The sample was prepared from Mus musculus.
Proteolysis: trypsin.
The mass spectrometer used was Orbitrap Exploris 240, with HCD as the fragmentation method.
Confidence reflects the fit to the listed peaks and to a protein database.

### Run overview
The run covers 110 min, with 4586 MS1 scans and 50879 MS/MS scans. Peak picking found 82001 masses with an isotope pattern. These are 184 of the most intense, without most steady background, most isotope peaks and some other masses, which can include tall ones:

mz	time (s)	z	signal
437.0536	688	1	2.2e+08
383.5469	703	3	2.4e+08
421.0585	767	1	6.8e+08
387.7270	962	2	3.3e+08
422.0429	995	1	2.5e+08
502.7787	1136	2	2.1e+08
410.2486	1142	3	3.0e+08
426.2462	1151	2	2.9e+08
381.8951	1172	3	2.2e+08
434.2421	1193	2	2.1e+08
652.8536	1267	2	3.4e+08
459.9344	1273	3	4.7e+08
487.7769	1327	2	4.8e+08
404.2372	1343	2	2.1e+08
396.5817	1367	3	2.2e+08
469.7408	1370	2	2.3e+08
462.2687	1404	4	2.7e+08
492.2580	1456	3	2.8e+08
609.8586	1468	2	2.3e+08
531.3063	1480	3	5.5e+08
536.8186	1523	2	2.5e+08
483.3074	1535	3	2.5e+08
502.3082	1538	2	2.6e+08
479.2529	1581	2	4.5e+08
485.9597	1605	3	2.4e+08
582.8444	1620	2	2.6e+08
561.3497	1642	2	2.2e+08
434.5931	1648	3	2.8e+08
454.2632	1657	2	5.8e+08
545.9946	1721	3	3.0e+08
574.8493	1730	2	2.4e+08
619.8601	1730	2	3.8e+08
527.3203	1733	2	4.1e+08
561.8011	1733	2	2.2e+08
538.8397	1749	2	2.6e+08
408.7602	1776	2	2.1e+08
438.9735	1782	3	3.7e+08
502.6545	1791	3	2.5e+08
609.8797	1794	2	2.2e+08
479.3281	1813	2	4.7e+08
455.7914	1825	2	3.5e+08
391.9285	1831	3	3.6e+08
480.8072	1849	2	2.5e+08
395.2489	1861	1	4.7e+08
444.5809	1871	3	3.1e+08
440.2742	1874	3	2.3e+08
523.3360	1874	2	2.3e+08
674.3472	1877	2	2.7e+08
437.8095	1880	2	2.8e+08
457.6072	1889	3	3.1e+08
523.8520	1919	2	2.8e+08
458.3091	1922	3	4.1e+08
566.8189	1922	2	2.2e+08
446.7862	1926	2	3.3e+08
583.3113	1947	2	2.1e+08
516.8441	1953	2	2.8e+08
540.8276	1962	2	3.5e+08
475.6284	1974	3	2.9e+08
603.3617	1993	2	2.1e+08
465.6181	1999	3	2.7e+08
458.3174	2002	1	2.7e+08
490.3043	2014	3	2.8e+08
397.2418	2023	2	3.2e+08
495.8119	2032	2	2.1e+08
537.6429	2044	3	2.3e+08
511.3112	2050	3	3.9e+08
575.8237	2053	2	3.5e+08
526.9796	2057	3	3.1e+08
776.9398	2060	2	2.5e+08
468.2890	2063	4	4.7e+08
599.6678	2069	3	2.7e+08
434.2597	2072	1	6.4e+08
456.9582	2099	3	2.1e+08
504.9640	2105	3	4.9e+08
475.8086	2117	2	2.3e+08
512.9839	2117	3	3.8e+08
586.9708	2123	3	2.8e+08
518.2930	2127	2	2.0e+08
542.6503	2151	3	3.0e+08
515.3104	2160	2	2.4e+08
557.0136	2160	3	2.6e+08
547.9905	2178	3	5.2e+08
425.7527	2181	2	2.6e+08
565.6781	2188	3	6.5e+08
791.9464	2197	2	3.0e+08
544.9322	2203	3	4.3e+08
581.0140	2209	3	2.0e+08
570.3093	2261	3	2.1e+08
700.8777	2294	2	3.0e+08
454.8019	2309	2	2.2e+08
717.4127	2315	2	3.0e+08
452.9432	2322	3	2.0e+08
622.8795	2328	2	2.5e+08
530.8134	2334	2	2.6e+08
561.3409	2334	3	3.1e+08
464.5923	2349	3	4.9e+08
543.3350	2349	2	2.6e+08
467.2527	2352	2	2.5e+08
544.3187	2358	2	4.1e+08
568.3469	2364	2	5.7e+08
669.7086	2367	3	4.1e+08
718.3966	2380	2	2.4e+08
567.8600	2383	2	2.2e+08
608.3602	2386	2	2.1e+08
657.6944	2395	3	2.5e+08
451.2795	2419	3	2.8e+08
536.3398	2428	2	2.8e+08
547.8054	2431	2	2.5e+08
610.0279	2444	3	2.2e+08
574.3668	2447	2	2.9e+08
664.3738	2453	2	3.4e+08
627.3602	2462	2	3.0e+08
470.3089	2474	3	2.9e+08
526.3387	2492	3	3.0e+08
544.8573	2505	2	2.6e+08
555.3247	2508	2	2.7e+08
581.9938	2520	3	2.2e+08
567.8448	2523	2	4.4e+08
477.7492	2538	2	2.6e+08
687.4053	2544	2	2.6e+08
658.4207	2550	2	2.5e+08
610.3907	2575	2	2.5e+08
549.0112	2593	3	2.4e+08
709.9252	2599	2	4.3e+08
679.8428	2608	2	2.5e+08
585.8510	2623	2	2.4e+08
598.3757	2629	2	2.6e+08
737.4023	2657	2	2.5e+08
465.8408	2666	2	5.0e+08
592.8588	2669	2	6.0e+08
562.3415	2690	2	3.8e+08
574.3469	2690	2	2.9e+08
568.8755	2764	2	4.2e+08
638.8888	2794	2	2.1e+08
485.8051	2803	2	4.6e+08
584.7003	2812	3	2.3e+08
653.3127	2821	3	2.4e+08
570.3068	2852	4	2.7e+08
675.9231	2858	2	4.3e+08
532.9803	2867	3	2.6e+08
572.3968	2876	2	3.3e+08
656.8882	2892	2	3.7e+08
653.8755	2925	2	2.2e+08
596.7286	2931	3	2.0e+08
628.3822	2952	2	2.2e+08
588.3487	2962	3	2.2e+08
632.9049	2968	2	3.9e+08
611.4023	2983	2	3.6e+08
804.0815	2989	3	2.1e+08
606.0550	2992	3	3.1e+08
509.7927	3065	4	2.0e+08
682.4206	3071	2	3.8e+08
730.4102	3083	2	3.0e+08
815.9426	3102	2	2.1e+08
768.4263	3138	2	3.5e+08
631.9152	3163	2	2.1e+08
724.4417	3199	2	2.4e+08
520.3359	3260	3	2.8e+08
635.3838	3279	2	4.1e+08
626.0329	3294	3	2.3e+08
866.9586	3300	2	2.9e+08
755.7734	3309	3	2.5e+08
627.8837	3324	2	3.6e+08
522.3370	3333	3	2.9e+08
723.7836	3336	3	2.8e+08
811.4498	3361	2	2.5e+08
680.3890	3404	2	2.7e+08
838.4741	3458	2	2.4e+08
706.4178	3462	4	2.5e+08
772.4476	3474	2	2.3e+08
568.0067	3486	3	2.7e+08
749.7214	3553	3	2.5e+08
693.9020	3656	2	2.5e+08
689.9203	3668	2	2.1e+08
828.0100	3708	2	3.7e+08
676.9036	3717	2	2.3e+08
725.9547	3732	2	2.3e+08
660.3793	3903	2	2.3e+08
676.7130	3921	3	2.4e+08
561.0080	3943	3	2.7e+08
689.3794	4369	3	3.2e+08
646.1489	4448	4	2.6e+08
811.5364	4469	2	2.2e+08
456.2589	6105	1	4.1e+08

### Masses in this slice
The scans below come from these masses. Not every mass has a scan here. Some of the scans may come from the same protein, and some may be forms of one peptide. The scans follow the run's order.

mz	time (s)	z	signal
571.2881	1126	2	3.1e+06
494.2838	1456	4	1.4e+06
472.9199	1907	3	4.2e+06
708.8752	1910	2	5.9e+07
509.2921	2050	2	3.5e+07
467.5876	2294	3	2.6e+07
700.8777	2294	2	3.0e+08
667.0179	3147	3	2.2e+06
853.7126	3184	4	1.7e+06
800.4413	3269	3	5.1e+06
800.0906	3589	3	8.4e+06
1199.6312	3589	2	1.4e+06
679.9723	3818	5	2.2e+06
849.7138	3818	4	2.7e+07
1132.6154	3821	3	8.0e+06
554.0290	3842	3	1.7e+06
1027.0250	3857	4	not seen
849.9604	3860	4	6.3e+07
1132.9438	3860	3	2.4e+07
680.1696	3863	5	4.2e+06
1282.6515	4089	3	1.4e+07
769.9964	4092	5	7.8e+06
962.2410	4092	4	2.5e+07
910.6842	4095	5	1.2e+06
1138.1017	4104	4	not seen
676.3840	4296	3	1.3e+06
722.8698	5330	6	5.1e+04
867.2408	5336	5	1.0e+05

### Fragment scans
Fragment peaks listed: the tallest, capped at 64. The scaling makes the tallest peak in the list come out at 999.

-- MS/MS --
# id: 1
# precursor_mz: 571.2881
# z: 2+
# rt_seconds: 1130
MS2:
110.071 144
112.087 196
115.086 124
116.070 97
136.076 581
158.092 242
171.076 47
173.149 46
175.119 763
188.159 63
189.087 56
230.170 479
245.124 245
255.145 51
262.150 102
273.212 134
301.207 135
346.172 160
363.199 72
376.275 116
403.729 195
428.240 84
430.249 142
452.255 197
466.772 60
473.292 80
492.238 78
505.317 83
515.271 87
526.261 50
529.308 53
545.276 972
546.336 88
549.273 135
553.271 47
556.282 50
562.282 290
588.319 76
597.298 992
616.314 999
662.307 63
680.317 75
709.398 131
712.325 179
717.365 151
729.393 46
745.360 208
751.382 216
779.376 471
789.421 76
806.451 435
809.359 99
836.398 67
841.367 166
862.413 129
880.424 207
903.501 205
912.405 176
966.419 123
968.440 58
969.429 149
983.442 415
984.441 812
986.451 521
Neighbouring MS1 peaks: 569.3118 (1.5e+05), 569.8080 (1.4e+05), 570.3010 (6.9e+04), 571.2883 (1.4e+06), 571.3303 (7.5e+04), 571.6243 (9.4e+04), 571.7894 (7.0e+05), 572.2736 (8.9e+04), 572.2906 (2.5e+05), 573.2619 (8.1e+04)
Labelled peaks:
112.087: immonium R-NH3
136.076: immonium Y
158.092: y1-NH3
171.076: int TS-H2O
175.119: y1
189.087: int TS
230.170: intact tag
245.124: y2-NH3
262.150: y2
273.212: a1
301.207: b1
346.172: y3-NH3
363.199: y3
430.249: b2
526.261: y4
545.276: b3
562.282: prec-H2O^2
588.319: a4
597.298: y5
616.314: b4
712.325: y6
751.382: a5
779.376: b5
841.367: y7
862.413: b6-H2O
880.424: b6
Hits:
- [TMT6plex]-AEDAYTSR (99%)
Protein: Clustered mitochondria protein homolog (Cluh, Q5SW19)

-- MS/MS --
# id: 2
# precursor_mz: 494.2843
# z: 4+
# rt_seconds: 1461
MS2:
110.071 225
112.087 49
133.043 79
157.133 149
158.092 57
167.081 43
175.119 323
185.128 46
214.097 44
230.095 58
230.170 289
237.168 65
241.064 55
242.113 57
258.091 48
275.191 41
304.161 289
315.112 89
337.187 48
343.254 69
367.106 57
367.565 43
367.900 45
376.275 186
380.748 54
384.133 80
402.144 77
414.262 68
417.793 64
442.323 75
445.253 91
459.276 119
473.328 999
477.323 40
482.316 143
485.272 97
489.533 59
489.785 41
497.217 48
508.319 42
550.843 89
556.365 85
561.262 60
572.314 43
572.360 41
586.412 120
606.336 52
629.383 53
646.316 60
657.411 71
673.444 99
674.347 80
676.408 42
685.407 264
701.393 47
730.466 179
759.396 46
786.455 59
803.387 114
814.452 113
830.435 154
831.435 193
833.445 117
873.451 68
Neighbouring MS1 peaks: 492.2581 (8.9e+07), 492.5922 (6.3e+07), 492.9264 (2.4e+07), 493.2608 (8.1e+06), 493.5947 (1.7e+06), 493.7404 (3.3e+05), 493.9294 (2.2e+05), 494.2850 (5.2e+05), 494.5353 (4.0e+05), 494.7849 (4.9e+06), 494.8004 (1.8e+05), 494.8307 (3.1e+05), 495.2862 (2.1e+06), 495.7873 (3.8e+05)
Labelled peaks:
110.071: immonium H
230.170: intact tag
367.565: y5^3
367.900: y5^3 isotope
376.275: y1
417.793: y3^2
459.276: b2
477.323: y2
482.316: y4^2
489.533: prec-H2O^4
489.785: prec-NH3^4
550.843: y5^2
572.360: b3
629.383: b4
701.393: y8^2
873.451: b6
Hits:
- [TMT6plex]-TQLGEDHEK[TMT6plex]TK[TMT6plex] via the M+1 peak (90%)
Protein: Clustered mitochondria protein homolog (Cluh, Q5SW19)

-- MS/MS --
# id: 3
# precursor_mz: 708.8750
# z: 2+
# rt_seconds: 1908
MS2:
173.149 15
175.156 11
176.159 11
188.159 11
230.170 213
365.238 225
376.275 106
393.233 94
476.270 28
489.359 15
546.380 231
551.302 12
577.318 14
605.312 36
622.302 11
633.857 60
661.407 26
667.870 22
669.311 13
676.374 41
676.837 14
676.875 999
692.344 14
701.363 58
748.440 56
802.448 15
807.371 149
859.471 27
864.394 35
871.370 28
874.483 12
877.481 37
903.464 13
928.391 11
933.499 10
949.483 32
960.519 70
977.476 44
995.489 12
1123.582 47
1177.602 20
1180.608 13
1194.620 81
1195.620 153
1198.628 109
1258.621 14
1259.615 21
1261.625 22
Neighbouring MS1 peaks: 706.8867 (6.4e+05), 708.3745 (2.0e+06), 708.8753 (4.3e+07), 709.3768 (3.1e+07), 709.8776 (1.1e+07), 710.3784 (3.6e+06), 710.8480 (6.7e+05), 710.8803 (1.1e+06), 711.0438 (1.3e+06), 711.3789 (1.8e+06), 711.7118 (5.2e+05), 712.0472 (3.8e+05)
Labelled peaks:
230.170: intact tag
365.238: a1
376.275: y1
393.233: b1
476.270: b2-CH4SO
489.359: y2
546.380: y3
605.312: b3-CH4SO
661.407: y4
669.311: b3
676.875: prec-CH4SO^2
692.344: b4-CH4SO
748.440: y5
807.371: b5-CH4SO
859.471: y6-H2O
864.394: b6-CH4SO
871.370: b5
877.481: y6
928.391: b6
960.519: y7-CH4SO
977.476: b7-CH4SO
Hits:
- [TMT6plex]-YM[Oxidation]ESDGIK[TMT6plex] (99%)
Protein: Carbamoyl-phosphate synthase [ammonia], mitochondrial (Cps1, Q8C196)

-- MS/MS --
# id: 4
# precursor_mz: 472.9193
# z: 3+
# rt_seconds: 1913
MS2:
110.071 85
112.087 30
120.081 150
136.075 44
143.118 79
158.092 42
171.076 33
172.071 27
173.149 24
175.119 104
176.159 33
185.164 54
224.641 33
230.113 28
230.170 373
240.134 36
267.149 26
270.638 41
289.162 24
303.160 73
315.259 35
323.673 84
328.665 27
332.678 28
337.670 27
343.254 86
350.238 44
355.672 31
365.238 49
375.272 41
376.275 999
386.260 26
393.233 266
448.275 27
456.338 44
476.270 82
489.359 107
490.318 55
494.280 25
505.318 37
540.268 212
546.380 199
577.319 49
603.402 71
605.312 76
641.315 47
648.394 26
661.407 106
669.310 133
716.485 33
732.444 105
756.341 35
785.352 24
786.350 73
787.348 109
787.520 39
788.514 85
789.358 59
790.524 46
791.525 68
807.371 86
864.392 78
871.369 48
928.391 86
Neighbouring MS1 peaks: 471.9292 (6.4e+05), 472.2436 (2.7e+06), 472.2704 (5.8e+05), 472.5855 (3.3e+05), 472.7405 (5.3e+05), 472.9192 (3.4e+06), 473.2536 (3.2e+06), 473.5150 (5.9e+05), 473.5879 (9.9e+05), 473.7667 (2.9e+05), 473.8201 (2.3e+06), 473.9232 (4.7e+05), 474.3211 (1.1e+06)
Same neutral mass as scan 3, in a different charge state and at about the same time. Shared peaks include that scan's b1, b3, b5, b6, y1, y2, y3 and y4.
Labelled peaks:
136.075: immonium Y
230.170: intact tag
365.238: a1
376.275: y1
393.233: b1
476.270: b2-CH4SO
489.359: y2
540.268: b2
546.380: y3
605.312: b3-CH4SO
641.315: a3
661.407: y4
669.310: b3
756.341: b4
807.371: b5-CH4SO
864.392: b6-CH4SO
871.369: b5
928.391: b6
Hits:
- [TMT6plex]-YM[Oxidation]ESDGIK[TMT6plex] (99%)
Protein: Carbamoyl-phosphate synthase [ammonia], mitochondrial (Cps1, Q8C196)

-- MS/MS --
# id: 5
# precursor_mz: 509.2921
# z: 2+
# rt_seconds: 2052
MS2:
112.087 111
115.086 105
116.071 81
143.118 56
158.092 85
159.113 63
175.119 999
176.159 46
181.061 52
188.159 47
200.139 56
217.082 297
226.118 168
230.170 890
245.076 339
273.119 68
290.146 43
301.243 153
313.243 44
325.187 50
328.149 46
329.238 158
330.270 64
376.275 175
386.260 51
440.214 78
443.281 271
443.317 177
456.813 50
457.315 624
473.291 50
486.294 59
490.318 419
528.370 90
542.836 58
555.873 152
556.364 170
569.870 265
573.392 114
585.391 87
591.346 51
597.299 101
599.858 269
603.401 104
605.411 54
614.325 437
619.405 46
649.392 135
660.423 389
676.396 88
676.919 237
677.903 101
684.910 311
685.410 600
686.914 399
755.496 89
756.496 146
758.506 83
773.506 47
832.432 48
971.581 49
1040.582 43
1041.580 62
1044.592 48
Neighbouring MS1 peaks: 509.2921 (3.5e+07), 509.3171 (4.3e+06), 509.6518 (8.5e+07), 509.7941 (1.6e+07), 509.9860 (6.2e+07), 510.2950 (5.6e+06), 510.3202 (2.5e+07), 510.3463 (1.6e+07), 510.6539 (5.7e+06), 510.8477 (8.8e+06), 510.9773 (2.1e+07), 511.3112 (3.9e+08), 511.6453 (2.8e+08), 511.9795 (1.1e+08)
Labelled peaks:
217.082: a2
230.170: intact tag
245.076: b2
376.275: y1
473.291: y2-NH3
490.318: y2
585.391: y3-H2O
603.401: y3
660.423: y4
773.506: y5
Hits:
- DELGLNK[TMT6plex] (99%)
Protein: Carbamoyl-phosphate synthase [ammonia], mitochondrial (Cps1, Q8C196)

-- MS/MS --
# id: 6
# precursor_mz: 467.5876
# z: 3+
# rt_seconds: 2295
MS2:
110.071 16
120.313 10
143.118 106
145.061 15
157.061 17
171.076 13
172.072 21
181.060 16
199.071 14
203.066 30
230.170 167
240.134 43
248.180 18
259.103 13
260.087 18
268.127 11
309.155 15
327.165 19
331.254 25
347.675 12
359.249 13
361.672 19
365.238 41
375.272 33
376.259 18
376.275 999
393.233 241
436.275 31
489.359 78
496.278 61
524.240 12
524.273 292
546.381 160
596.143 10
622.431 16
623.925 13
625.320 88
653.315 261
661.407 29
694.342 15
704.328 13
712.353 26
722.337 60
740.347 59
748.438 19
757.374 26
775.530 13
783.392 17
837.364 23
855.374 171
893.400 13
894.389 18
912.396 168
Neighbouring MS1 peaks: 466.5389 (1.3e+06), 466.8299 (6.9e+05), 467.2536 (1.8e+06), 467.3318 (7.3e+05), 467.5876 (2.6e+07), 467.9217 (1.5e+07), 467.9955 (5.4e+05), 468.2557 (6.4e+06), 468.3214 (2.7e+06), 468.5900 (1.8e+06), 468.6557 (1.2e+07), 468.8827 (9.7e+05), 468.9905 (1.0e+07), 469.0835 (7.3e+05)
Compared with scan 3, this peptide measures about 15.99 Da lighter. Recurring here: that scan's b1, y1, y2, y3, y4 and y5. Moved by the same mass: scan 3's b3 to 653.315, b5 to 855.374, b6 to 912.396.
Labelled peaks:
203.066: int SD
230.170: intact tag
260.087: int SDG
359.249: y1-NH3
365.238: a1
376.275: y1
393.233: b1
489.359: y2
496.278: a2
524.273: b2
546.381: y3
625.320: a3
653.315: b3
661.407: y4
712.353: a4
722.337: b4-H2O
740.347: b4
748.438: y5
837.364: b5-H2O
855.374: b5
894.389: b6-H2O
912.396: b6
Hits:
- [TMT6plex]-YMESDGIK[TMT6plex] (99%)
Protein: Carbamoyl-phosphate synthase [ammonia], mitochondrial (Cps1, Q8C196)

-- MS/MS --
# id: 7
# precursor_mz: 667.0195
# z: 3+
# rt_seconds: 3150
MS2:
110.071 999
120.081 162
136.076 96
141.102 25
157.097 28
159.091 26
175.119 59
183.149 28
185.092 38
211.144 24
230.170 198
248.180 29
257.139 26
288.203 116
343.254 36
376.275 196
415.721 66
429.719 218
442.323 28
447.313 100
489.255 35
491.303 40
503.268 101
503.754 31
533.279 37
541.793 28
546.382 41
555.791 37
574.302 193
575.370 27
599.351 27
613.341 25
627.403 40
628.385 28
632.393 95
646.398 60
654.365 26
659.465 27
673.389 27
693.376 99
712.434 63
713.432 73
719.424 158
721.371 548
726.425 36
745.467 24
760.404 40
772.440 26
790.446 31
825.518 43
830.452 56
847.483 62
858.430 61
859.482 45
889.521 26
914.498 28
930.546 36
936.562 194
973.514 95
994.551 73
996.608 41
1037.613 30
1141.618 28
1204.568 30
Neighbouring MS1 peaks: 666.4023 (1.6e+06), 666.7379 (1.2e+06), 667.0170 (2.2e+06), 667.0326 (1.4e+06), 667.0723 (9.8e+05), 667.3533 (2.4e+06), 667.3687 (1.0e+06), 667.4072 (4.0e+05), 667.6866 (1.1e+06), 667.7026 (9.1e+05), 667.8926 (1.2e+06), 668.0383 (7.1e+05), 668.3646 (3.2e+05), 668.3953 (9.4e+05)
Labelled peaks:
110.071: immonium H
120.081: immonium F
230.170: intact tag
376.275: y1
429.719: b6^2
447.313: y2
503.268: b3
574.302: b4
575.370: y3
632.393: y4
693.376: a5
719.424: y5
721.371: b5
830.452: y6-NH3
847.483: y6
858.430: b6
994.551: y7
1141.618: y8
Hits:
- [TMT6plex]-ASDAFHFFQSGQAK[TMT6plex] (99%)
Protein: Clustered mitochondria protein homolog (Cluh, Q5SW19)
Another precursor seems to contribute: [TMT6plex]-SLTNDWEEHLAVK[TMT6plex], 3+, precursor 667.37. Ions: y3 546.382, y4 659.465, b5 760.404, b8 1204.568

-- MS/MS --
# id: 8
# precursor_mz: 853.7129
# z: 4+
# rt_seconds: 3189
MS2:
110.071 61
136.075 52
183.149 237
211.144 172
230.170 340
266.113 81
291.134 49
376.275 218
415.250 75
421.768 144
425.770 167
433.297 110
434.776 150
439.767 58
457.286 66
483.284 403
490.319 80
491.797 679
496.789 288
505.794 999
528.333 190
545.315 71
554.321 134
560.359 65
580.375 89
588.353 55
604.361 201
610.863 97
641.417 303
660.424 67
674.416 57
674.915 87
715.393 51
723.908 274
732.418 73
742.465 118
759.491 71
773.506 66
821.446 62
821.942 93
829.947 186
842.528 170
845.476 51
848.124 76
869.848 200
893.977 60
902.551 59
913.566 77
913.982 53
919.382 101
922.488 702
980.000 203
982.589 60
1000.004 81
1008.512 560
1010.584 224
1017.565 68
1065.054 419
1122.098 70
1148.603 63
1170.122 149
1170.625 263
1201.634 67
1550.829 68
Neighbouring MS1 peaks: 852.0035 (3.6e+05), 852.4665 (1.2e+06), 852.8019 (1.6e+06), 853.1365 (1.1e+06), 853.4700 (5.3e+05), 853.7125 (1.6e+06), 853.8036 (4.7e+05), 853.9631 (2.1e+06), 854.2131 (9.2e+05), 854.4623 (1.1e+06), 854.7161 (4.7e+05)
Relative to scan 5, the neutral mass is about 2394.25 Da heavier. The peaks in common include scan 5's y1, y2, y4 and y5.
Labelled peaks:
230.170: intact tag
376.275: y1
415.250: b2
490.319: y2
528.333: b3
641.417: b4
660.424: y4
715.393: y11-NH3^2
723.908: y11^2
742.465: b5
773.506: y5
829.947: y13^2
893.977: y15^2
902.551: y6
913.982: y16-NH3^2
922.488: y16^2
1010.584: b8-CH4SO
Hits:
- [TMT6plex]-GQILTM[Oxidation]ANPIIGNGGAPDTTARDELGLNK[TMT6plex] (99%)
Protein: Carbamoyl-phosphate synthase [ammonia], mitochondrial (Cps1, Q8C196)

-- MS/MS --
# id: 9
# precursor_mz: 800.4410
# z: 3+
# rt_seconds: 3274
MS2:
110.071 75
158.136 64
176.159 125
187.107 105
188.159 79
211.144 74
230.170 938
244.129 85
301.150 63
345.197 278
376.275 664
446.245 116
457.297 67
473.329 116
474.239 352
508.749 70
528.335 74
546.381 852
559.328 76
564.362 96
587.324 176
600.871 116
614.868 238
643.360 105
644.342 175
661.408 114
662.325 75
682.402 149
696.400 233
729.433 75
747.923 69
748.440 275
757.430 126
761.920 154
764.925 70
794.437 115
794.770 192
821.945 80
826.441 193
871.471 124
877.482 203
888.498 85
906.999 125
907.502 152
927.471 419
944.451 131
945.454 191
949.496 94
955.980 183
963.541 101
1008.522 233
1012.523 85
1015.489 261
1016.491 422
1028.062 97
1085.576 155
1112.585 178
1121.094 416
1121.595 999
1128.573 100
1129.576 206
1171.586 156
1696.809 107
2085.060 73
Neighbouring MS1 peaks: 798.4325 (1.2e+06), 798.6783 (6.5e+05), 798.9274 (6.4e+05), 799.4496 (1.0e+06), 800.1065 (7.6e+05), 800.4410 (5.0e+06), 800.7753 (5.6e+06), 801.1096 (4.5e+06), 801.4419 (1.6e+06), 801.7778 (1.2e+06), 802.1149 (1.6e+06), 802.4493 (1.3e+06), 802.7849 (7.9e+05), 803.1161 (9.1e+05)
Compared with scan 6, this peptide measures about 998.56 Da heavier. Shared peaks include scan 6's y1, y3, y4 and y5.
Labelled peaks:
230.170: intact tag
345.197: b1
376.275: y1
446.245: a2
474.239: b2
546.381: y3
559.328: a3
587.324: b3
614.868: b7^2
644.342: b4
661.408: y4
696.400: b8^2
729.433: a5
748.440: y5
757.430: b5
761.920: b9^2
764.925: y9^2
794.437: prec-H2O^3
794.770: prec-NH3^3
821.945: y10^2
826.441: b10^2
871.471: b6
877.482: y6
906.999: y12^2
907.502: y12^2 isotope
927.471: b12^2
955.980: b13^2
963.541: y13^2
1008.522: y7
1012.523: b14^2
1028.062: y14^2
1171.586: y8
Hits:
- [TMT6plex]-DELGLNK[TMT6plex]YMESDGIK[TMT6plex] (99%)
Protein: Carbamoyl-phosphate synthase [ammonia], mitochondrial (Cps1, Q8C196)

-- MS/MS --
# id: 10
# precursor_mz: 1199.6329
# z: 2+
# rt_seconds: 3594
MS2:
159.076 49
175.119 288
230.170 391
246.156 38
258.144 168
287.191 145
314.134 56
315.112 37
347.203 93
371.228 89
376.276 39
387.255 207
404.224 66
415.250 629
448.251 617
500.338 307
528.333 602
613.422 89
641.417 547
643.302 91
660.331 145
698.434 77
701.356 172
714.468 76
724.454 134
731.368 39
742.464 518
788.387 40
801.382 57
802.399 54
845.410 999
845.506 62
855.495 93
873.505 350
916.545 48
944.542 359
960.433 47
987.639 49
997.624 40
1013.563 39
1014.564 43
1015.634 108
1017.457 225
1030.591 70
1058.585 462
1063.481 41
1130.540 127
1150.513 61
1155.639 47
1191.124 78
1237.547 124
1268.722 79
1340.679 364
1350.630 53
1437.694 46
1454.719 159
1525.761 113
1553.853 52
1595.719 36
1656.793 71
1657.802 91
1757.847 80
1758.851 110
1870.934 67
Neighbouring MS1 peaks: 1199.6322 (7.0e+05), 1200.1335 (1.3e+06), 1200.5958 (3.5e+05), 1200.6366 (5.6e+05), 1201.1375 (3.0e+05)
Compared with scan 8, this peptide measures about 1013.57 Da lighter. Recurring here: that scan's b2, b3, b4 and b5.
Labelled peaks:
175.119: y1
230.170: intact tag
246.156: y2
287.191: b1
314.134: int PDT
347.203: y3
387.255: a2
415.250: b2
448.251: y4
500.338: a3
528.333: b3
613.422: a4
641.417: b4
643.302: y6-NH3
660.331: y6
714.468: a5
724.454: b5-H2O
731.368: y7
742.464: b5
788.387: y8
845.410: y9
845.506: a6
855.495: b6-H2O
873.505: b6
916.545: a7
944.542: b7
960.433: y10
1017.457: y11
1030.591: a8
1058.585: b8
1130.540: y12
1155.639: b9
1191.124: prec-NH3^2
1268.722: b10
1340.679: y14
1437.694: y15-NH3
1454.719: y15
1525.761: y16
1553.853: b13
1656.793: y17
1657.802: y17 isotope
1757.847: y18
1758.851: y18 isotope
1870.934: y19
Hits:
- [TMT6plex]-GQILTMANPIIGN[Deamidated]GGAPDTTAR (99%)
Protein: Carbamoyl-phosphate synthase [ammonia], mitochondrial (Cps1, Q8C196)

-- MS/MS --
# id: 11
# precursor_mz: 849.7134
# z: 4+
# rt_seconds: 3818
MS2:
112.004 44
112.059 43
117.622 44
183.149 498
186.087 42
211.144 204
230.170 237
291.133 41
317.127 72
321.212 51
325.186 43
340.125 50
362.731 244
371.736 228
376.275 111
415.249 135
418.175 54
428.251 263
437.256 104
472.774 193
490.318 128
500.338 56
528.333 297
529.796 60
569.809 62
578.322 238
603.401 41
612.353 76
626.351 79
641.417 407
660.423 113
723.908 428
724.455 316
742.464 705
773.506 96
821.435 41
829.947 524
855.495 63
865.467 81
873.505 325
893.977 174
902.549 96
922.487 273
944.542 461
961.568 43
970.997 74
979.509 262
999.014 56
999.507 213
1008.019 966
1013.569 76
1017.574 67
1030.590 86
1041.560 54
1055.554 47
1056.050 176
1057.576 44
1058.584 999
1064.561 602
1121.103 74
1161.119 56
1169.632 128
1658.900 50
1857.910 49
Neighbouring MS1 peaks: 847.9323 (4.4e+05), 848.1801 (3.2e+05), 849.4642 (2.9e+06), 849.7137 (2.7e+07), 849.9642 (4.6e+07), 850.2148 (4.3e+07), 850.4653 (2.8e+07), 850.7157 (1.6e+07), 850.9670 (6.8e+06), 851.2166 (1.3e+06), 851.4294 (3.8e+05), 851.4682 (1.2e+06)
Compared with scan 8, the neutral mass is about 16.00 Da lighter. Shared peaks include scan 8's y2, y4, y5, y6, y11^2, y13^2, y15^2 and y16^2.
Labelled peaks:
183.149: int PI-CO
186.087: int AN
211.144: int PI
230.170: intact tag
317.127: int MAN
325.186: int NPI
376.275: y1
415.249: b2
418.175: int TMAN
490.318: y2
500.338: a3
528.333: b3
603.401: y3
641.417: b4
660.423: y4
723.908: y11^2
724.455: b5-H2O
742.464: b5
773.506: y5
821.435: y13-NH3^2
829.947: y13^2
855.495: b6-H2O
865.467: y14^2
873.505: b6
893.977: y15^2
902.549: y6
922.487: y16^2
944.542: b7
970.997: y17-NH3^2
979.509: y17^2
999.014: y18-H2O^2
999.507: y18-NH3^2
1008.019: y18^2
1017.574: y7
1030.590: a8
1041.560: b8-NH3
1055.554: y19-H2O^2
1056.050: y19-NH3^2
1058.584: b8
1064.561: y19^2
1121.103: y20^2
1161.119: y21-NH3^2
1169.632: y21^2
1658.900: y13
Hits:
- [TMT6plex]-GQILTMANPIIGNGGAPDTTARDELGLNK[TMT6plex] (99%)
Protein: Carbamoyl-phosphate synthase [ammonia], mitochondrial (Cps1, Q8C196)

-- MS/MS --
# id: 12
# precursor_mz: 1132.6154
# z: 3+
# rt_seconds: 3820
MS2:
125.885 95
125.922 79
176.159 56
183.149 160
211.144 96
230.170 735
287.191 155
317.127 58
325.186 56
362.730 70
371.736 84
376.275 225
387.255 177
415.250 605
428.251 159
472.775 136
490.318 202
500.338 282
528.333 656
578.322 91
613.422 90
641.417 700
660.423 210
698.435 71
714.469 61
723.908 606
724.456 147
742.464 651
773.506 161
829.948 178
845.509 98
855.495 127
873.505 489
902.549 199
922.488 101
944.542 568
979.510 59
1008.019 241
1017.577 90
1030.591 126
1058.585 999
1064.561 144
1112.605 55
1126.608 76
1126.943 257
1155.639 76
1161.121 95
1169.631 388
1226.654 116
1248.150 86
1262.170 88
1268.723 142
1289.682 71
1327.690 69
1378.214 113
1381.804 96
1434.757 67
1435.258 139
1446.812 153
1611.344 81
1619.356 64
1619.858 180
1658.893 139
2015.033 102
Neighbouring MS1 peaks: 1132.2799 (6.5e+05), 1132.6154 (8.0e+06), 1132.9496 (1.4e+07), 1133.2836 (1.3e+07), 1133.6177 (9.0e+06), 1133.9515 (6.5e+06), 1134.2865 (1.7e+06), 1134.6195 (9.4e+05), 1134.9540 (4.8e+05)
The same neutral mass as scan 11, at another charge and at about the same time. Shared peaks include scan 11's y11^2, y13, y13^2, y16^2, y17^2, y18^2, y19^2 and y21^2.
Labelled peaks:
183.149: int PI-CO
211.144: int PI
230.170: intact tag
287.191: b1
317.127: int MAN
325.186: int NPI
376.275: y1
387.255: y5^2
415.250: b2
490.318: y2
500.338: a3
528.333: b3
613.422: a4
641.417: b4
660.423: y4
714.469: a5
723.908: y11^2
724.456: b5-H2O
742.464: b5
773.506: y5
829.948: y13^2
845.509: a6
855.495: b6-H2O
873.505: b6
902.549: y6
922.488: y16^2
944.542: b7
979.510: y17^2
1008.019: y18^2
1017.577: y7
1030.591: a8
1058.585: b8
1064.561: y19^2
1126.608: prec-H2O^3
1126.943: prec-NH3^3
1155.639: b9
1161.121: y21-NH3^2
1169.631: y21^2
1226.654: y22^2
1262.170: y23^2
1268.723: b10
1327.690: y24^2
1378.214: y25^2
1381.804: b11
1434.757: y26^2
1435.258: y26^2 isotope
1446.812: y11
1658.893: y13
2015.033: y18
Hits:
- [TMT6plex]-GQILTMANPIIGNGGAPDTTARDELGLNK[TMT6plex] (99%)
Protein: Carbamoyl-phosphate synthase [ammonia], mitochondrial (Cps1, Q8C196)

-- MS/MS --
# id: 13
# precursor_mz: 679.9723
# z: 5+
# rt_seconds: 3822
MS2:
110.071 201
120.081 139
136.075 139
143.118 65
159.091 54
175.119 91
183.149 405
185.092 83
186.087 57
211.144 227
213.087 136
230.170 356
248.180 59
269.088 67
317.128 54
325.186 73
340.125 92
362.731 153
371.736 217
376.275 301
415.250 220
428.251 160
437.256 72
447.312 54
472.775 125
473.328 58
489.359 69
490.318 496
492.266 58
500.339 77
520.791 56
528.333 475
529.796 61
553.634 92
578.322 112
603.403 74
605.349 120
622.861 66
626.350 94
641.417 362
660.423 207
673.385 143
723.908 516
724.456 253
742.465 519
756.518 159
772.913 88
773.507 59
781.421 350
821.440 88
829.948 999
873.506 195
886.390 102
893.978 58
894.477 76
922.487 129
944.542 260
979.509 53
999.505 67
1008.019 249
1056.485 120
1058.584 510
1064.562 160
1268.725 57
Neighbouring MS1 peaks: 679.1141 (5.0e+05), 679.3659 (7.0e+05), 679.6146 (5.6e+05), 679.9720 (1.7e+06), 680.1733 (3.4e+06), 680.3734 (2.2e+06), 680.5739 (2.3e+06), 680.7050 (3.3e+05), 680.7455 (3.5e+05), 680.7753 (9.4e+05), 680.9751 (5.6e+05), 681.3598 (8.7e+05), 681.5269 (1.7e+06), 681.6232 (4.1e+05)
Same neutral mass as scan 11, in a different charge state and at about the same time. Shared peaks include that scan's y5, y11^2, y13^2, y15^2, y16^2, y17^2, y18^2 and y19^2.
Labelled peaks:
183.149: int PI-CO
185.092: int PD-CO
186.087: int AN
211.144: int PI
213.087: int PD
230.170: intact tag
317.128: int MAN
325.186: int NPI
376.275: y1
415.250: b2
490.318: y2
500.339: a3
528.333: b3
553.634: y13^3
603.403: y3
622.861: y9^2
641.417: b4
660.423: y4
673.385: y10^2
723.908: y11^2
724.456: b5-H2O
742.465: b5
772.913: y12-NH3^2
773.507: y5
781.421: y12^2
821.440: y13-NH3^2
829.948: y13^2
873.506: b6
893.978: y15^2
894.477: y15^2 isotope
922.487: y16^2
944.542: b7
979.509: y17^2
999.505: y18-NH3^2
1008.019: y18^2
1058.584: b8
1064.562: y19^2
1268.725: b10
Hits:
- [TMT6plex]-GQILTMANPIIGNGGAPDTTARDELGLNK[TMT6plex] (99%)
Protein: Carbamoyl-phosphate synthase [ammonia], mitochondrial (Cps1, Q8C196)

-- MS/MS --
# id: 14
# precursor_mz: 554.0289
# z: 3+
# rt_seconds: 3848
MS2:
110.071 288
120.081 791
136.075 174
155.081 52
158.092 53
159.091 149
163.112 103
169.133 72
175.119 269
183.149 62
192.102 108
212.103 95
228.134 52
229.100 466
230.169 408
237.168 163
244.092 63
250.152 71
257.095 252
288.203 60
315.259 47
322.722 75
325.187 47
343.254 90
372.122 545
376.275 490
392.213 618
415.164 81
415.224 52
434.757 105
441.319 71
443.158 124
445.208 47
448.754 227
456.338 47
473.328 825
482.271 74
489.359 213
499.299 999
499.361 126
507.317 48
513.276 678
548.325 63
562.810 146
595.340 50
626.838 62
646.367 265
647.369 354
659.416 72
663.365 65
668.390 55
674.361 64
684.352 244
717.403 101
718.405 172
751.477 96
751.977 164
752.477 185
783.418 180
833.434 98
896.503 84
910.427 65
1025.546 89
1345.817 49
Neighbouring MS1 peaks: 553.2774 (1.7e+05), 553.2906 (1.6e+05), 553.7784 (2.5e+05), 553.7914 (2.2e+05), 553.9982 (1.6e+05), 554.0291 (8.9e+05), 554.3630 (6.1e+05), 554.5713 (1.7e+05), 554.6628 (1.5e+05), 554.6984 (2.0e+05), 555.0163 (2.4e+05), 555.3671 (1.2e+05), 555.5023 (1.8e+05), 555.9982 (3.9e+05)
Labelled peaks:
120.081: immonium F
158.092: y1-NH3
175.119: y1
230.169: intact tag
315.259: a1
343.254: b1
456.338: b2
499.361: b5^2
659.416: y9^2
663.365: y5
Hits:
- [TMT6plex]-ILIAK[TMT6plex]PIMFR (90%)
Protein: Ras GTPase-activating protein-binding protein 2 (G3bp2, P97379)
Another precursor seems to contribute: [TMT6plex]-ITSHDIEVQDFLIPK[TMT6plex], 4+, precursor 554.07. Ions: y1 376.275, y2 473.328, b4 668.390, b5 783.418, b6 896.503, b7 1025.546

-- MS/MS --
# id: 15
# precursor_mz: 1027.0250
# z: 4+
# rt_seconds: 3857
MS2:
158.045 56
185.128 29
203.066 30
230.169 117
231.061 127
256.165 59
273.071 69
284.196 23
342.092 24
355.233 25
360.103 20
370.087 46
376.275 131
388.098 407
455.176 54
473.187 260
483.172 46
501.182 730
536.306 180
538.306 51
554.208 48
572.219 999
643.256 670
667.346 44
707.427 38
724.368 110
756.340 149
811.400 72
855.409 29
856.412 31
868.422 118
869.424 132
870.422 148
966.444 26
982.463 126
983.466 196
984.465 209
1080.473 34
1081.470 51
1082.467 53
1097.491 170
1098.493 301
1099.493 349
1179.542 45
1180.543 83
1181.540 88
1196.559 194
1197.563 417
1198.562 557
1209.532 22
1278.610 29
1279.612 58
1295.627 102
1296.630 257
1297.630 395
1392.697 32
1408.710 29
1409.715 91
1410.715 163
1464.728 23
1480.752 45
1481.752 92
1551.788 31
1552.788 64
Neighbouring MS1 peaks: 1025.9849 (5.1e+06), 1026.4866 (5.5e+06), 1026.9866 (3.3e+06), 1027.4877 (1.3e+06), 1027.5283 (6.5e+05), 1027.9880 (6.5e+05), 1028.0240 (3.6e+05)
Labelled peaks:
230.169: intact tag
376.275: y1
707.427: y4
870.422: b24^3
1296.630: b24-NH3^2
1392.697: y25^2
1408.710: b11
Hits:
- MK[TMT6plex]GYSFGHPSSVAGEVVFNTGLGGYPEALTDPAYK[TMT6plex] (30%)
Protein: Carbamoyl-phosphate synthase [ammonia], mitochondrial (Cps1, Q8C196), if the peptide is right

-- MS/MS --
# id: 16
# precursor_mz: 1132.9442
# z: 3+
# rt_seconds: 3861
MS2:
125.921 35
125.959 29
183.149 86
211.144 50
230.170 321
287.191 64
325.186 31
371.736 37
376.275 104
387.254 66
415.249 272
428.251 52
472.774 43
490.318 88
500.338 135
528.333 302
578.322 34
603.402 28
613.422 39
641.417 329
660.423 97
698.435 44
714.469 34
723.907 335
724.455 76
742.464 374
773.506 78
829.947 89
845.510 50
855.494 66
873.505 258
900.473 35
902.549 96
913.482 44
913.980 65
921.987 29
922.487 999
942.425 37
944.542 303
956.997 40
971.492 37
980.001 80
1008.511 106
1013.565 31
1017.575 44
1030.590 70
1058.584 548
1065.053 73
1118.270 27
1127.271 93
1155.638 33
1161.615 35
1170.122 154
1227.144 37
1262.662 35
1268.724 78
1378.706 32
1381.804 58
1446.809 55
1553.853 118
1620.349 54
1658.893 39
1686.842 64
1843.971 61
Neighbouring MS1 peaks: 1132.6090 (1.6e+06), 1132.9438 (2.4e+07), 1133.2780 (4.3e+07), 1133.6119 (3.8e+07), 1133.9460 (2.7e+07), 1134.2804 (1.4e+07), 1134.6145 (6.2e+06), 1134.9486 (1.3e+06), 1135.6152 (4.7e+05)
Compared with scan 13, this peptide measures about 0.99 Da heavier. Shared peaks include scan 13's y1, y2, y3, y4, y5, y11^2, y13^2 and y16^2. Shifted by that mass, divided by the ion's charge: that scan's y17^2 to 980.001, y18^2 to 1008.511, y19^2 to 1065.053.
Labelled peaks:
183.149: int PI-CO
211.144: int PI
230.170: intact tag
287.191: b1
325.186: int NPI
376.275: y1
387.254: y5^2
415.249: b2
490.318: y2
500.338: a3
528.333: b3
603.402: y3
613.422: a4
641.417: b4
660.423: y4
714.469: a5
723.907: y11^2
724.455: b5-H2O
742.464: b5
773.506: y5
829.947: y13^2
845.510: a6
855.494: b6-H2O
873.505: b6
902.549: y6
913.482: y16-H2O^2
913.980: y16-NH3^2
922.487: y16^2
944.542: b7
971.492: y17-NH3^2
980.001: y17^2
1008.511: y18^2
1017.575: y7
1030.590: a8
1058.584: b8
1065.053: y19^2
1127.271: prec-NH3^3
1155.638: b9
1161.615: y21-NH3^2
1170.122: y21^2
1227.144: y22^2
1262.662: y23^2
1268.724: b10
1378.706: y25^2
1381.804: b11
1446.809: y11
1553.853: b13
1658.893: y13
1843.971: y16
Hits:
- [TMT6plex]-GQILTMANPIIGN[Deamidated]GGAPDTTARDELGLNK[TMT6plex] (99%)
Protein: Carbamoyl-phosphate synthase [ammonia], mitochondrial (Cps1, Q8C196)

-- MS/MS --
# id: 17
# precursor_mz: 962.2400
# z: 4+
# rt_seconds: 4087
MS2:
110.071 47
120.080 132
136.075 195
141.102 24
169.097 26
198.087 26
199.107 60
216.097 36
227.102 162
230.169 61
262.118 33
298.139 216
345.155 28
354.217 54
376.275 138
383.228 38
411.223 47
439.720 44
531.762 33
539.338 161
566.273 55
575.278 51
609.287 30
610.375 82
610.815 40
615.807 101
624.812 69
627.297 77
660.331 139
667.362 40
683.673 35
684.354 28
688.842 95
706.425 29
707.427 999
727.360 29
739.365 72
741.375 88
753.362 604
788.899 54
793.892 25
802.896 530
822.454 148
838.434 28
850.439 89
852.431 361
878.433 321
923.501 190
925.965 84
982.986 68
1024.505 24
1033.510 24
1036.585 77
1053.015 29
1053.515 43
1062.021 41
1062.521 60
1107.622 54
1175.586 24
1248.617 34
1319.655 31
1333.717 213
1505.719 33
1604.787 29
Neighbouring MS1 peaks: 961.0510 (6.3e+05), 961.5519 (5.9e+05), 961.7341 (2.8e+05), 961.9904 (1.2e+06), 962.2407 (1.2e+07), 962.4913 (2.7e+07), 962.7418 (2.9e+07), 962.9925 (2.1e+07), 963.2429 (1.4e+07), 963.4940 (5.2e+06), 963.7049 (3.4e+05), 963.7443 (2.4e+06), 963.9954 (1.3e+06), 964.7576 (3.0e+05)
Labelled peaks:
110.071: immonium H
120.080: immonium F
136.075: immonium Y
141.102: int PA-CO
169.097: int PA
198.087: int NT-H2O
199.107: int PE-CO
216.097: int NT
227.102: int PE
230.169: intact tag
262.118: int FN
298.139: int PEA
354.217: y4^2
376.275: y1
411.223: int PEAL
439.720: b6^2
531.762: b8^2
539.338: y2
566.273: b9-H2O^2
575.278: b9^2
610.375: y3
615.807: b10-H2O^2
624.812: b10^2
627.297: int PEALTD
660.331: b11^2
667.362: y10^2
684.354: b4
688.842: b12^2
707.427: y4
741.375: b5
753.362: b13^2
793.892: b14-H2O^2
802.896: b14^2
822.454: y5
850.439: a6
852.431: b15^2
878.433: b6
923.501: y6
925.965: b16^2
982.986: b17^2
1024.505: b18-H2O^2
1033.510: b18^2
1036.585: y7
1053.015: b19-H2O^2
1053.515: b19-NH3^2
1062.021: b19^2
1062.521: b8
1107.622: y8
1175.586: b22^2
1248.617: b10
1319.655: b11
1333.717: y10
1505.719: b13
1604.787: b14
Hits:
- [TMT6plex]-GYSFGHPSSVAGEVVFNTGLGGYPEALTDPAYK[TMT6plex] (99%)
Protein: Carbamoyl-phosphate synthase [ammonia], mitochondrial (Cps1, Q8C196)

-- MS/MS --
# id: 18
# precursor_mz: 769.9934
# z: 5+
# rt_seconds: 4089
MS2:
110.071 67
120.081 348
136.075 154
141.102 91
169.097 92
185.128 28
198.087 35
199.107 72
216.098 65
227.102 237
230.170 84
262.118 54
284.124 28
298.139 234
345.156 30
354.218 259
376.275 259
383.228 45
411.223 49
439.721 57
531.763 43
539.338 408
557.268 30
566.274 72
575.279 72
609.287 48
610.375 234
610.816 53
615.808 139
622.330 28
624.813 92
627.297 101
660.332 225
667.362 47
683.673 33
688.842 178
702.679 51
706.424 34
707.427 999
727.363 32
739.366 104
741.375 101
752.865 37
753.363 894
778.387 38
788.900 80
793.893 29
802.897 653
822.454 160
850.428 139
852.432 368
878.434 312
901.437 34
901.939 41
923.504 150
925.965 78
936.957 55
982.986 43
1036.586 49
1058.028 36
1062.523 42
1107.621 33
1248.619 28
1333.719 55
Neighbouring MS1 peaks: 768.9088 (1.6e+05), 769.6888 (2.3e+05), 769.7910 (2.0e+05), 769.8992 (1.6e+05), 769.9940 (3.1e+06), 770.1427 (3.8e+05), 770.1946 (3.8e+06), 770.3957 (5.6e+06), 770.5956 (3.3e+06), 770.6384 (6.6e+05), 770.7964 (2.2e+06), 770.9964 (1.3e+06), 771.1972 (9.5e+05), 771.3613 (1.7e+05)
Same neutral mass as scan 17, in a different charge state and at about the same time. The peaks in common include scan 17's y4, y4^2, y5, y6, y7, y8, y10 and y10^2.
Labelled peaks:
110.071: immonium H
120.081: immonium F
136.075: immonium Y
141.102: int PA-CO
169.097: int PA
185.128: int AL
198.087: int NT-H2O
199.107: int PE-CO
216.098: int NT
227.102: int PE
230.170: intact tag
262.118: int FN
284.124: int DPA
298.139: int PEA
354.218: y4^2
376.275: y1
411.223: int PEAL
439.721: b6^2
531.763: b8^2
539.338: y2
566.274: b9-H2O^2
575.279: b9^2
610.375: y3
615.808: b10-H2O^2
624.813: b10^2
627.297: int PEALTD
660.332: b11^2
667.362: y10^2
688.842: b12^2
707.427: y4
741.375: b5
753.363: b13^2
793.893: b14-H2O^2
802.897: b14^2
822.454: y5
852.432: b15^2
878.434: b6
923.504: y6
925.965: b16^2
982.986: b17^2
1036.586: y7
1062.523: b8
1107.621: y8
1248.619: b10
1333.719: y10
Hits:
- [TMT6plex]-GYSFGHPSSVAGEVVFNTGLGGYPEALTDPAYK[TMT6plex] (99%)
Protein: Carbamoyl-phosphate synthase [ammonia], mitochondrial (Cps1, Q8C196)

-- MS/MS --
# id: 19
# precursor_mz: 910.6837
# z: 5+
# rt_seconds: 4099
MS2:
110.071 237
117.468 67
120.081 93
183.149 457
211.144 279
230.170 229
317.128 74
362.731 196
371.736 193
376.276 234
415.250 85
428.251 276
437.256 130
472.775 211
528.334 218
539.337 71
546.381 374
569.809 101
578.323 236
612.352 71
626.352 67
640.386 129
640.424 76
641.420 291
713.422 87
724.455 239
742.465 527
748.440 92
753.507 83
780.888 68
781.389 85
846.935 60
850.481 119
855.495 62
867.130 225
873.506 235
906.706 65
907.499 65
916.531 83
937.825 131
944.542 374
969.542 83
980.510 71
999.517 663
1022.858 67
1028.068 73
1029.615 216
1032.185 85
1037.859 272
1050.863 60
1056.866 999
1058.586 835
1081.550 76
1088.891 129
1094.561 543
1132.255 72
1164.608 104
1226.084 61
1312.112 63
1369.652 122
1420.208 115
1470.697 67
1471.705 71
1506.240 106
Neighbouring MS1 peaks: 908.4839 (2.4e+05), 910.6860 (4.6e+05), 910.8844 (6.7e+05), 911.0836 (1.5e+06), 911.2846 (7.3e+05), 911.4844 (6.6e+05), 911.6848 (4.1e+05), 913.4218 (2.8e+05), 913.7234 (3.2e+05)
Compared with scan 16, the neutral mass is about 1152.57 Da heavier. The peaks in common include that scan's b2, b3, b4, b5, b6, b7, b8 and y1.
Labelled peaks:
183.149: int PI-CO
211.144: int PI
230.170: intact tag
317.128: int MAN
376.276: y1
415.250: b2
528.334: b3
546.381: y3
641.420: b4
724.455: b5-H2O
742.465: b5
748.440: y5
855.495: b6-H2O
867.130: y19^3
873.506: b6
937.825: y21^3
944.542: b7
980.510: y23^3
999.517: y24^3
1028.068: y14^2
1037.859: y25^3
1056.866: y26^3
1058.586: b8
1094.561: y27^3
1132.255: y28^3
1164.608: y29^3
Hits:
- [TMT6plex]-GQILTMANPIIGN[Deamidated]GGAPDTTARDELGLNK[TMT6plex]YMESDGIK[TMT6plex] (60%)
- [TMT6plex]-GQILTMANPIIGNGGAPDTTARDELGLN[Deamidated]K[TMT6plex]YMESDGIK[TMT6plex] (15%)
Positional isomers that this scan does not fully resolve.
Protein: Carbamoyl-phosphate synthase [ammonia], mitochondrial (Cps1, Q8C196), if the peptide is right

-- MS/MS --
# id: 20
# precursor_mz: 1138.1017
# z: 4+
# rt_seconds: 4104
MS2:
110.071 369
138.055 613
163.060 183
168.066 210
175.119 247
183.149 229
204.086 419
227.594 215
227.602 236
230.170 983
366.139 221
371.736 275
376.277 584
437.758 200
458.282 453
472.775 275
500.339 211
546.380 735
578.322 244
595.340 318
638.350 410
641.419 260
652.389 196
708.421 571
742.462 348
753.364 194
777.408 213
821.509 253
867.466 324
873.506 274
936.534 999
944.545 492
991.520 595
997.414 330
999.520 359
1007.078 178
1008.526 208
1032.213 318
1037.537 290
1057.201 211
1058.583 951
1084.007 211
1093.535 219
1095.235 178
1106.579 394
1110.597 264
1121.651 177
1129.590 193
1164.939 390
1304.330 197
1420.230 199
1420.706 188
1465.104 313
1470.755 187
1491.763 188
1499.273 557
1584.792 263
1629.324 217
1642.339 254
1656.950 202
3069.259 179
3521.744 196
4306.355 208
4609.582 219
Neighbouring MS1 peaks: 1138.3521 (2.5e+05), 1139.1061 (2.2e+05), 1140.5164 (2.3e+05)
Labelled peaks:
230.170: intact tag
376.277: y1
500.339: a3
546.380: y3
641.419: b4
742.462: b5
867.466: y19^3
873.506: b6
944.545: b7
1008.526: y7
1058.583: b8
1470.755: y23^2
1499.273: y24^2
1584.792: y26^2
Hits:
- [TMT6plex]-GQILTMANPIIGNGGAPDTTARDELGLN[Deamidated]K[TMT6plex]YMESDGIK[TMT6plex] (40%)
- [TMT6plex]-GQILTMANPIIGN[Deamidated]GGAPDTTARDELGLNK[TMT6plex]YMESDGIK[TMT6plex] (35%)
Positional isomers that this scan does not fully resolve.
Protein: Carbamoyl-phosphate synthase [ammonia], mitochondrial (Cps1, Q8C196), if the peptide is right

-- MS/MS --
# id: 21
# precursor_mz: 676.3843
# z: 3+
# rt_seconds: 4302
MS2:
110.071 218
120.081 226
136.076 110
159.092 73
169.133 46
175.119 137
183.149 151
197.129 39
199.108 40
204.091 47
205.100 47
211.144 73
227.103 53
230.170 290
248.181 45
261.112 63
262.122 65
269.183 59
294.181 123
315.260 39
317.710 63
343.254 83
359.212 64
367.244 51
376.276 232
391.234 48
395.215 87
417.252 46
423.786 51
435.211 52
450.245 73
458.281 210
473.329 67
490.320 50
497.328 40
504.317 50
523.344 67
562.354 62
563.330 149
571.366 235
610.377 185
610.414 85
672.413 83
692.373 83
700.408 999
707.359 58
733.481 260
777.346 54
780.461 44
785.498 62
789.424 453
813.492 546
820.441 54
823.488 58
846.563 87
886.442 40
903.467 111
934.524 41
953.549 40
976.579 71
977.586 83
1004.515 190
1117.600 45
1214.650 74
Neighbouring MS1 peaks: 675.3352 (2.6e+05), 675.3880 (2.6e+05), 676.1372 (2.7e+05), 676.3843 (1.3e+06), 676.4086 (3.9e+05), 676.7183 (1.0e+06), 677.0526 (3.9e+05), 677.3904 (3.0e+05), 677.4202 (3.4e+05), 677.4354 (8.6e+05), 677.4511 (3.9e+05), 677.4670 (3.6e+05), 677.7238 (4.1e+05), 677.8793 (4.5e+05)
Labelled peaks:
120.081: immonium F
175.119: y1
183.149: int LP-CO
199.108: int PE-CO
211.144: int LP
227.103: int PE
230.170: intact tag
359.212: b1
395.215: y6^2
450.245: y3
458.281: b2
563.330: y4
571.366: b3
672.413: a4
692.373: y5
700.408: b4
785.498: a5
789.424: y6
813.492: b5
886.442: y7-NH3
903.467: y7
1004.515: y8
1117.600: y9
1214.650: y10
Hits:
- [TMT6plex]-EVIELPLTNPELFQR (99%)
Protein: 26S proteasome regulatory subunit 10B (Psmc6, P62334)

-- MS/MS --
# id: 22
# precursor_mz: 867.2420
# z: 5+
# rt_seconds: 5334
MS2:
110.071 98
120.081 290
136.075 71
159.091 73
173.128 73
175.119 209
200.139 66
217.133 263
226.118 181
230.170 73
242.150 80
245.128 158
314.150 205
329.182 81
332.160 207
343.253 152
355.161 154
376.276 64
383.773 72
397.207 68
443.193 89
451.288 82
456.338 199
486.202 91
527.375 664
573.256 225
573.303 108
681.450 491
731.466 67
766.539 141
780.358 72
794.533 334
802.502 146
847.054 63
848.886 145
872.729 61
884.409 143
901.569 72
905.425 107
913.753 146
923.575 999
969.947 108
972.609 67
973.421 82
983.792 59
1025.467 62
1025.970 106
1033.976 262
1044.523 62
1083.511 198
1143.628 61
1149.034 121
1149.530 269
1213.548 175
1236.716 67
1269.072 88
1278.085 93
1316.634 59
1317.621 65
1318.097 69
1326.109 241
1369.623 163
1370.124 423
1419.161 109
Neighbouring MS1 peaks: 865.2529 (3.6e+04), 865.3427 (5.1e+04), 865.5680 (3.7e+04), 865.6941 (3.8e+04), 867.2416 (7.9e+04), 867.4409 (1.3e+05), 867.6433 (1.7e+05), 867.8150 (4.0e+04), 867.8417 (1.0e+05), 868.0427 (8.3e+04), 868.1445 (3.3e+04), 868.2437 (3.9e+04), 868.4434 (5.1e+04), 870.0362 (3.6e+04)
Labelled peaks:
110.071: immonium H
120.081: immonium F
175.119: y1
217.133: int PF-CO
226.118: int PQ
230.170: intact tag
242.150: int LQ
245.128: int PF
314.150: int PFS-H2O
329.182: int SLQ
332.160: int PFS
343.253: b1
355.161: int PQE
397.207: int PGIE
456.338: b2
486.202: int PQEM
527.375: b3
573.256: y4
573.303: int PFSLQ
681.450: b5
766.539: a6
780.358: y12^2
794.533: b6
848.886: y13^2
884.409: y21^3
905.425: y14^2
923.575: b7
969.947: y15^2
973.421: y7
1025.467: y16-NH3^2
1025.970: y16-NH3^2 isotope
1033.976: y16^2
1083.511: y17^2
1149.034: y18^2
1149.530: y18^2 isotope
1213.548: y19^2
1236.716: b10-H2O
1269.072: y20-NH3^2
1326.109: y21^2
1369.623: y22^2
1370.124: y22^2 isotope
1419.161: y23^2
Hits:
- [TMT6plex]-ILAPGIEPFSLQVSPQEMVQEIHQVLMDREDTC[Carbamidomethyl]HR (99%)
Protein: Clustered mitochondria protein homolog (Cluh, Q5SW19)
Another precursor seems to contribute: [TMT6plex]-FGLALAVAGGVVNSALYNVDAGHR, 3+, precursor 867.48. Ions: b5 731.466, b6 802.502, b7 901.569, b8 972.609, y9 1044.523, y12 1316.634

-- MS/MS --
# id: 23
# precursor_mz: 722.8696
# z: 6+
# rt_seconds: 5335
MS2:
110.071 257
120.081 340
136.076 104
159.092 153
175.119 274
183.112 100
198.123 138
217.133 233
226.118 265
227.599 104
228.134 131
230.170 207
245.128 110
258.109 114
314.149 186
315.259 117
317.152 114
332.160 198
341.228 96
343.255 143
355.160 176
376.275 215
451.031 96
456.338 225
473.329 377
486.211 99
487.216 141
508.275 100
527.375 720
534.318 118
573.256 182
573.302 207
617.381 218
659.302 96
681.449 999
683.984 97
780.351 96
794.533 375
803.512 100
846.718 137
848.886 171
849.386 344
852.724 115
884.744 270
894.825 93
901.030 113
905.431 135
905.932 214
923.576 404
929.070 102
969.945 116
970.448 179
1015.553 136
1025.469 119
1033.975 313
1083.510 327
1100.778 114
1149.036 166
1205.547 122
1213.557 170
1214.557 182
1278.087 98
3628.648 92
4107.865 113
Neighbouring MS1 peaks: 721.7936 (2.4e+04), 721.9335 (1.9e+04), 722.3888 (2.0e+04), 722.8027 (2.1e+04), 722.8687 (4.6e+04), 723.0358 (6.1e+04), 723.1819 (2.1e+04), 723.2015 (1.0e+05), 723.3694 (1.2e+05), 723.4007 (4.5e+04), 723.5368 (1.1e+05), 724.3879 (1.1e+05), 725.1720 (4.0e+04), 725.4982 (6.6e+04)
Same neutral mass as scan 22, in a different charge state and at about the same time. Recurring here: scan 22's y12^2, y13^2, y14^2, y15^2, y16^2, y17^2, y18^2 and y19^2.
Labelled peaks:
110.071: immonium H
120.081: immonium F
175.119: y1
198.123: int PQ-CO
217.133: int PF-CO
226.118: int PQ
228.134: int QV
230.170: intact tag
245.128: int PF
258.109: int QE
314.149: int PFS-H2O
315.259: a1
332.160: int PFS
343.255: b1
355.160: int PQE
456.338: b2
487.216: y7^2
527.375: b3
573.256: y4
573.302: int PFSLQ
681.449: b5
780.351: y12^2
794.533: b6
848.886: y13^2
849.386: y13^2 isotope
905.431: y14^2
905.932: y14^2 isotope
923.576: b7
969.945: y15^2
970.448: y15^2 isotope
1025.469: y16-NH3^2
1033.975: y16^2
1083.510: y17^2
1149.036: y18^2
1213.557: y19^2
Hits:
- [TMT6plex]-ILAPGIEPFSLQVSPQEMVQEIHQVLMDREDTC[Carbamidomethyl]HR (99%)
Protein: Clustered mitochondria protein homolog (Cluh, Q5SW19)

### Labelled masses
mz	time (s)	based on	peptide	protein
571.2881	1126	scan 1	[TMT6plex]-AEDAYTSR	Cluh
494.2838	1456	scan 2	[TMT6plex]-TQLGEDHEK[TMT6plex]TK[TMT6plex] via the M+1 peak	Cluh
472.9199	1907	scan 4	[TMT6plex]-YM[Oxidation]ESDGIK[TMT6plex]	Cps1
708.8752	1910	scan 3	[TMT6plex]-YM[Oxidation]ESDGIK[TMT6plex]	Cps1
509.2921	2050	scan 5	DELGLNK[TMT6plex]	Cps1
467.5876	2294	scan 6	[TMT6plex]-YMESDGIK[TMT6plex]	Cps1
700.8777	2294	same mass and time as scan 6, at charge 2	[TMT6plex]-YMESDGIK[TMT6plex]	Cps1
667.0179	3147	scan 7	[TMT6plex]-ASDAFHFFQSGQAK[TMT6plex]	Cluh
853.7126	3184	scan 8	[TMT6plex]-GQILTM[Oxidation]ANPIIGNGGAPDTTARDELGLNK[TMT6plex]	Cps1
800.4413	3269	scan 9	[TMT6plex]-DELGLNK[TMT6plex]YMESDGIK[TMT6plex]	Cps1
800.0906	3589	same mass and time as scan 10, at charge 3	[TMT6plex]-GQILTMANPIIGN[Deamidated]GGAPDTTAR	Cps1
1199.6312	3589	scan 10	[TMT6plex]-GQILTMANPIIGN[Deamidated]GGAPDTTAR	Cps1
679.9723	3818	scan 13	[TMT6plex]-GQILTMANPIIGNGGAPDTTARDELGLNK[TMT6plex]	Cps1
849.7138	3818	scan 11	[TMT6plex]-GQILTMANPIIGNGGAPDTTARDELGLNK[TMT6plex]	Cps1
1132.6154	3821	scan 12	[TMT6plex]-GQILTMANPIIGNGGAPDTTARDELGLNK[TMT6plex]	Cps1
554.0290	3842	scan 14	[TMT6plex]-ILIAK[TMT6plex]PIMFR	G3bp2
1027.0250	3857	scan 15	MK[TMT6plex]GYSFGHPSSVAGEVVFNTGLGGYPEALTDPAYK[TMT6plex] (only a guess)	Cps1, if the peptide is right
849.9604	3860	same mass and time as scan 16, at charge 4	[TMT6plex]-GQILTMANPIIGN[Deamidated]GGAPDTTARDELGLNK[TMT6plex]	Cps1
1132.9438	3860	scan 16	[TMT6plex]-GQILTMANPIIGN[Deamidated]GGAPDTTARDELGLNK[TMT6plex]	Cps1
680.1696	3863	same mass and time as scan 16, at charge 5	[TMT6plex]-GQILTMANPIIGN[Deamidated]GGAPDTTARDELGLNK[TMT6plex]	Cps1
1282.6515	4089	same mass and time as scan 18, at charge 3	[TMT6plex]-GYSFGHPSSVAGEVVFNTGLGGYPEALTDPAYK[TMT6plex]	Cps1
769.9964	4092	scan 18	[TMT6plex]-GYSFGHPSSVAGEVVFNTGLGGYPEALTDPAYK[TMT6plex]	Cps1
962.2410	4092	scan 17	[TMT6plex]-GYSFGHPSSVAGEVVFNTGLGGYPEALTDPAYK[TMT6plex]	Cps1
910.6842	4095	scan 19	[TMT6plex]-GQILTMANPIIGN[Deamidated]GGAPDTTARDELGLNK[TMT6plex]YMESDGIK[TMT6plex] (uncertain)	Cps1, if the peptide is right
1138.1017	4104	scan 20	[TMT6plex]-GQILTMANPIIGNGGAPDTTARDELGLN[Deamidated]K[TMT6plex]YMESDGIK[TMT6plex] (only a guess)	Cps1, if the peptide is right
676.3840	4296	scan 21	[TMT6plex]-EVIELPLTNPELFQR	Psmc6
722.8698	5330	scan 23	[TMT6plex]-ILAPGIEPFSLQVSPQEMVQEIHQVLMDREDTC[Carbamidomethyl]HR	Cluh
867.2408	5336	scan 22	[TMT6plex]-ILAPGIEPFSLQVSPQEMVQEIHQVLMDREDTC[Carbamidomethyl]HR	Cluh

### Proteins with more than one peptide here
- Scans 1, 2, 7, 22 and 23: 4 peptides of Clustered mitochondria protein homolog (Cluh, Q5SW19). These scans cover residues 52-86, 336-343, 977-990 and 1180-1190 of its 1315 residues.
- Scans 3, 4, 5, 6, 8, 9, 10, 11, 12, 13, 16, 17 and 18: 6 peptides of Carbamoyl-phosphate synthase [ammonia], mitochondrial (Cps1, Q8C196). These scans cover residues 58-127 of its 1500 residues. Scans 15, 19 and 20 may belong here too.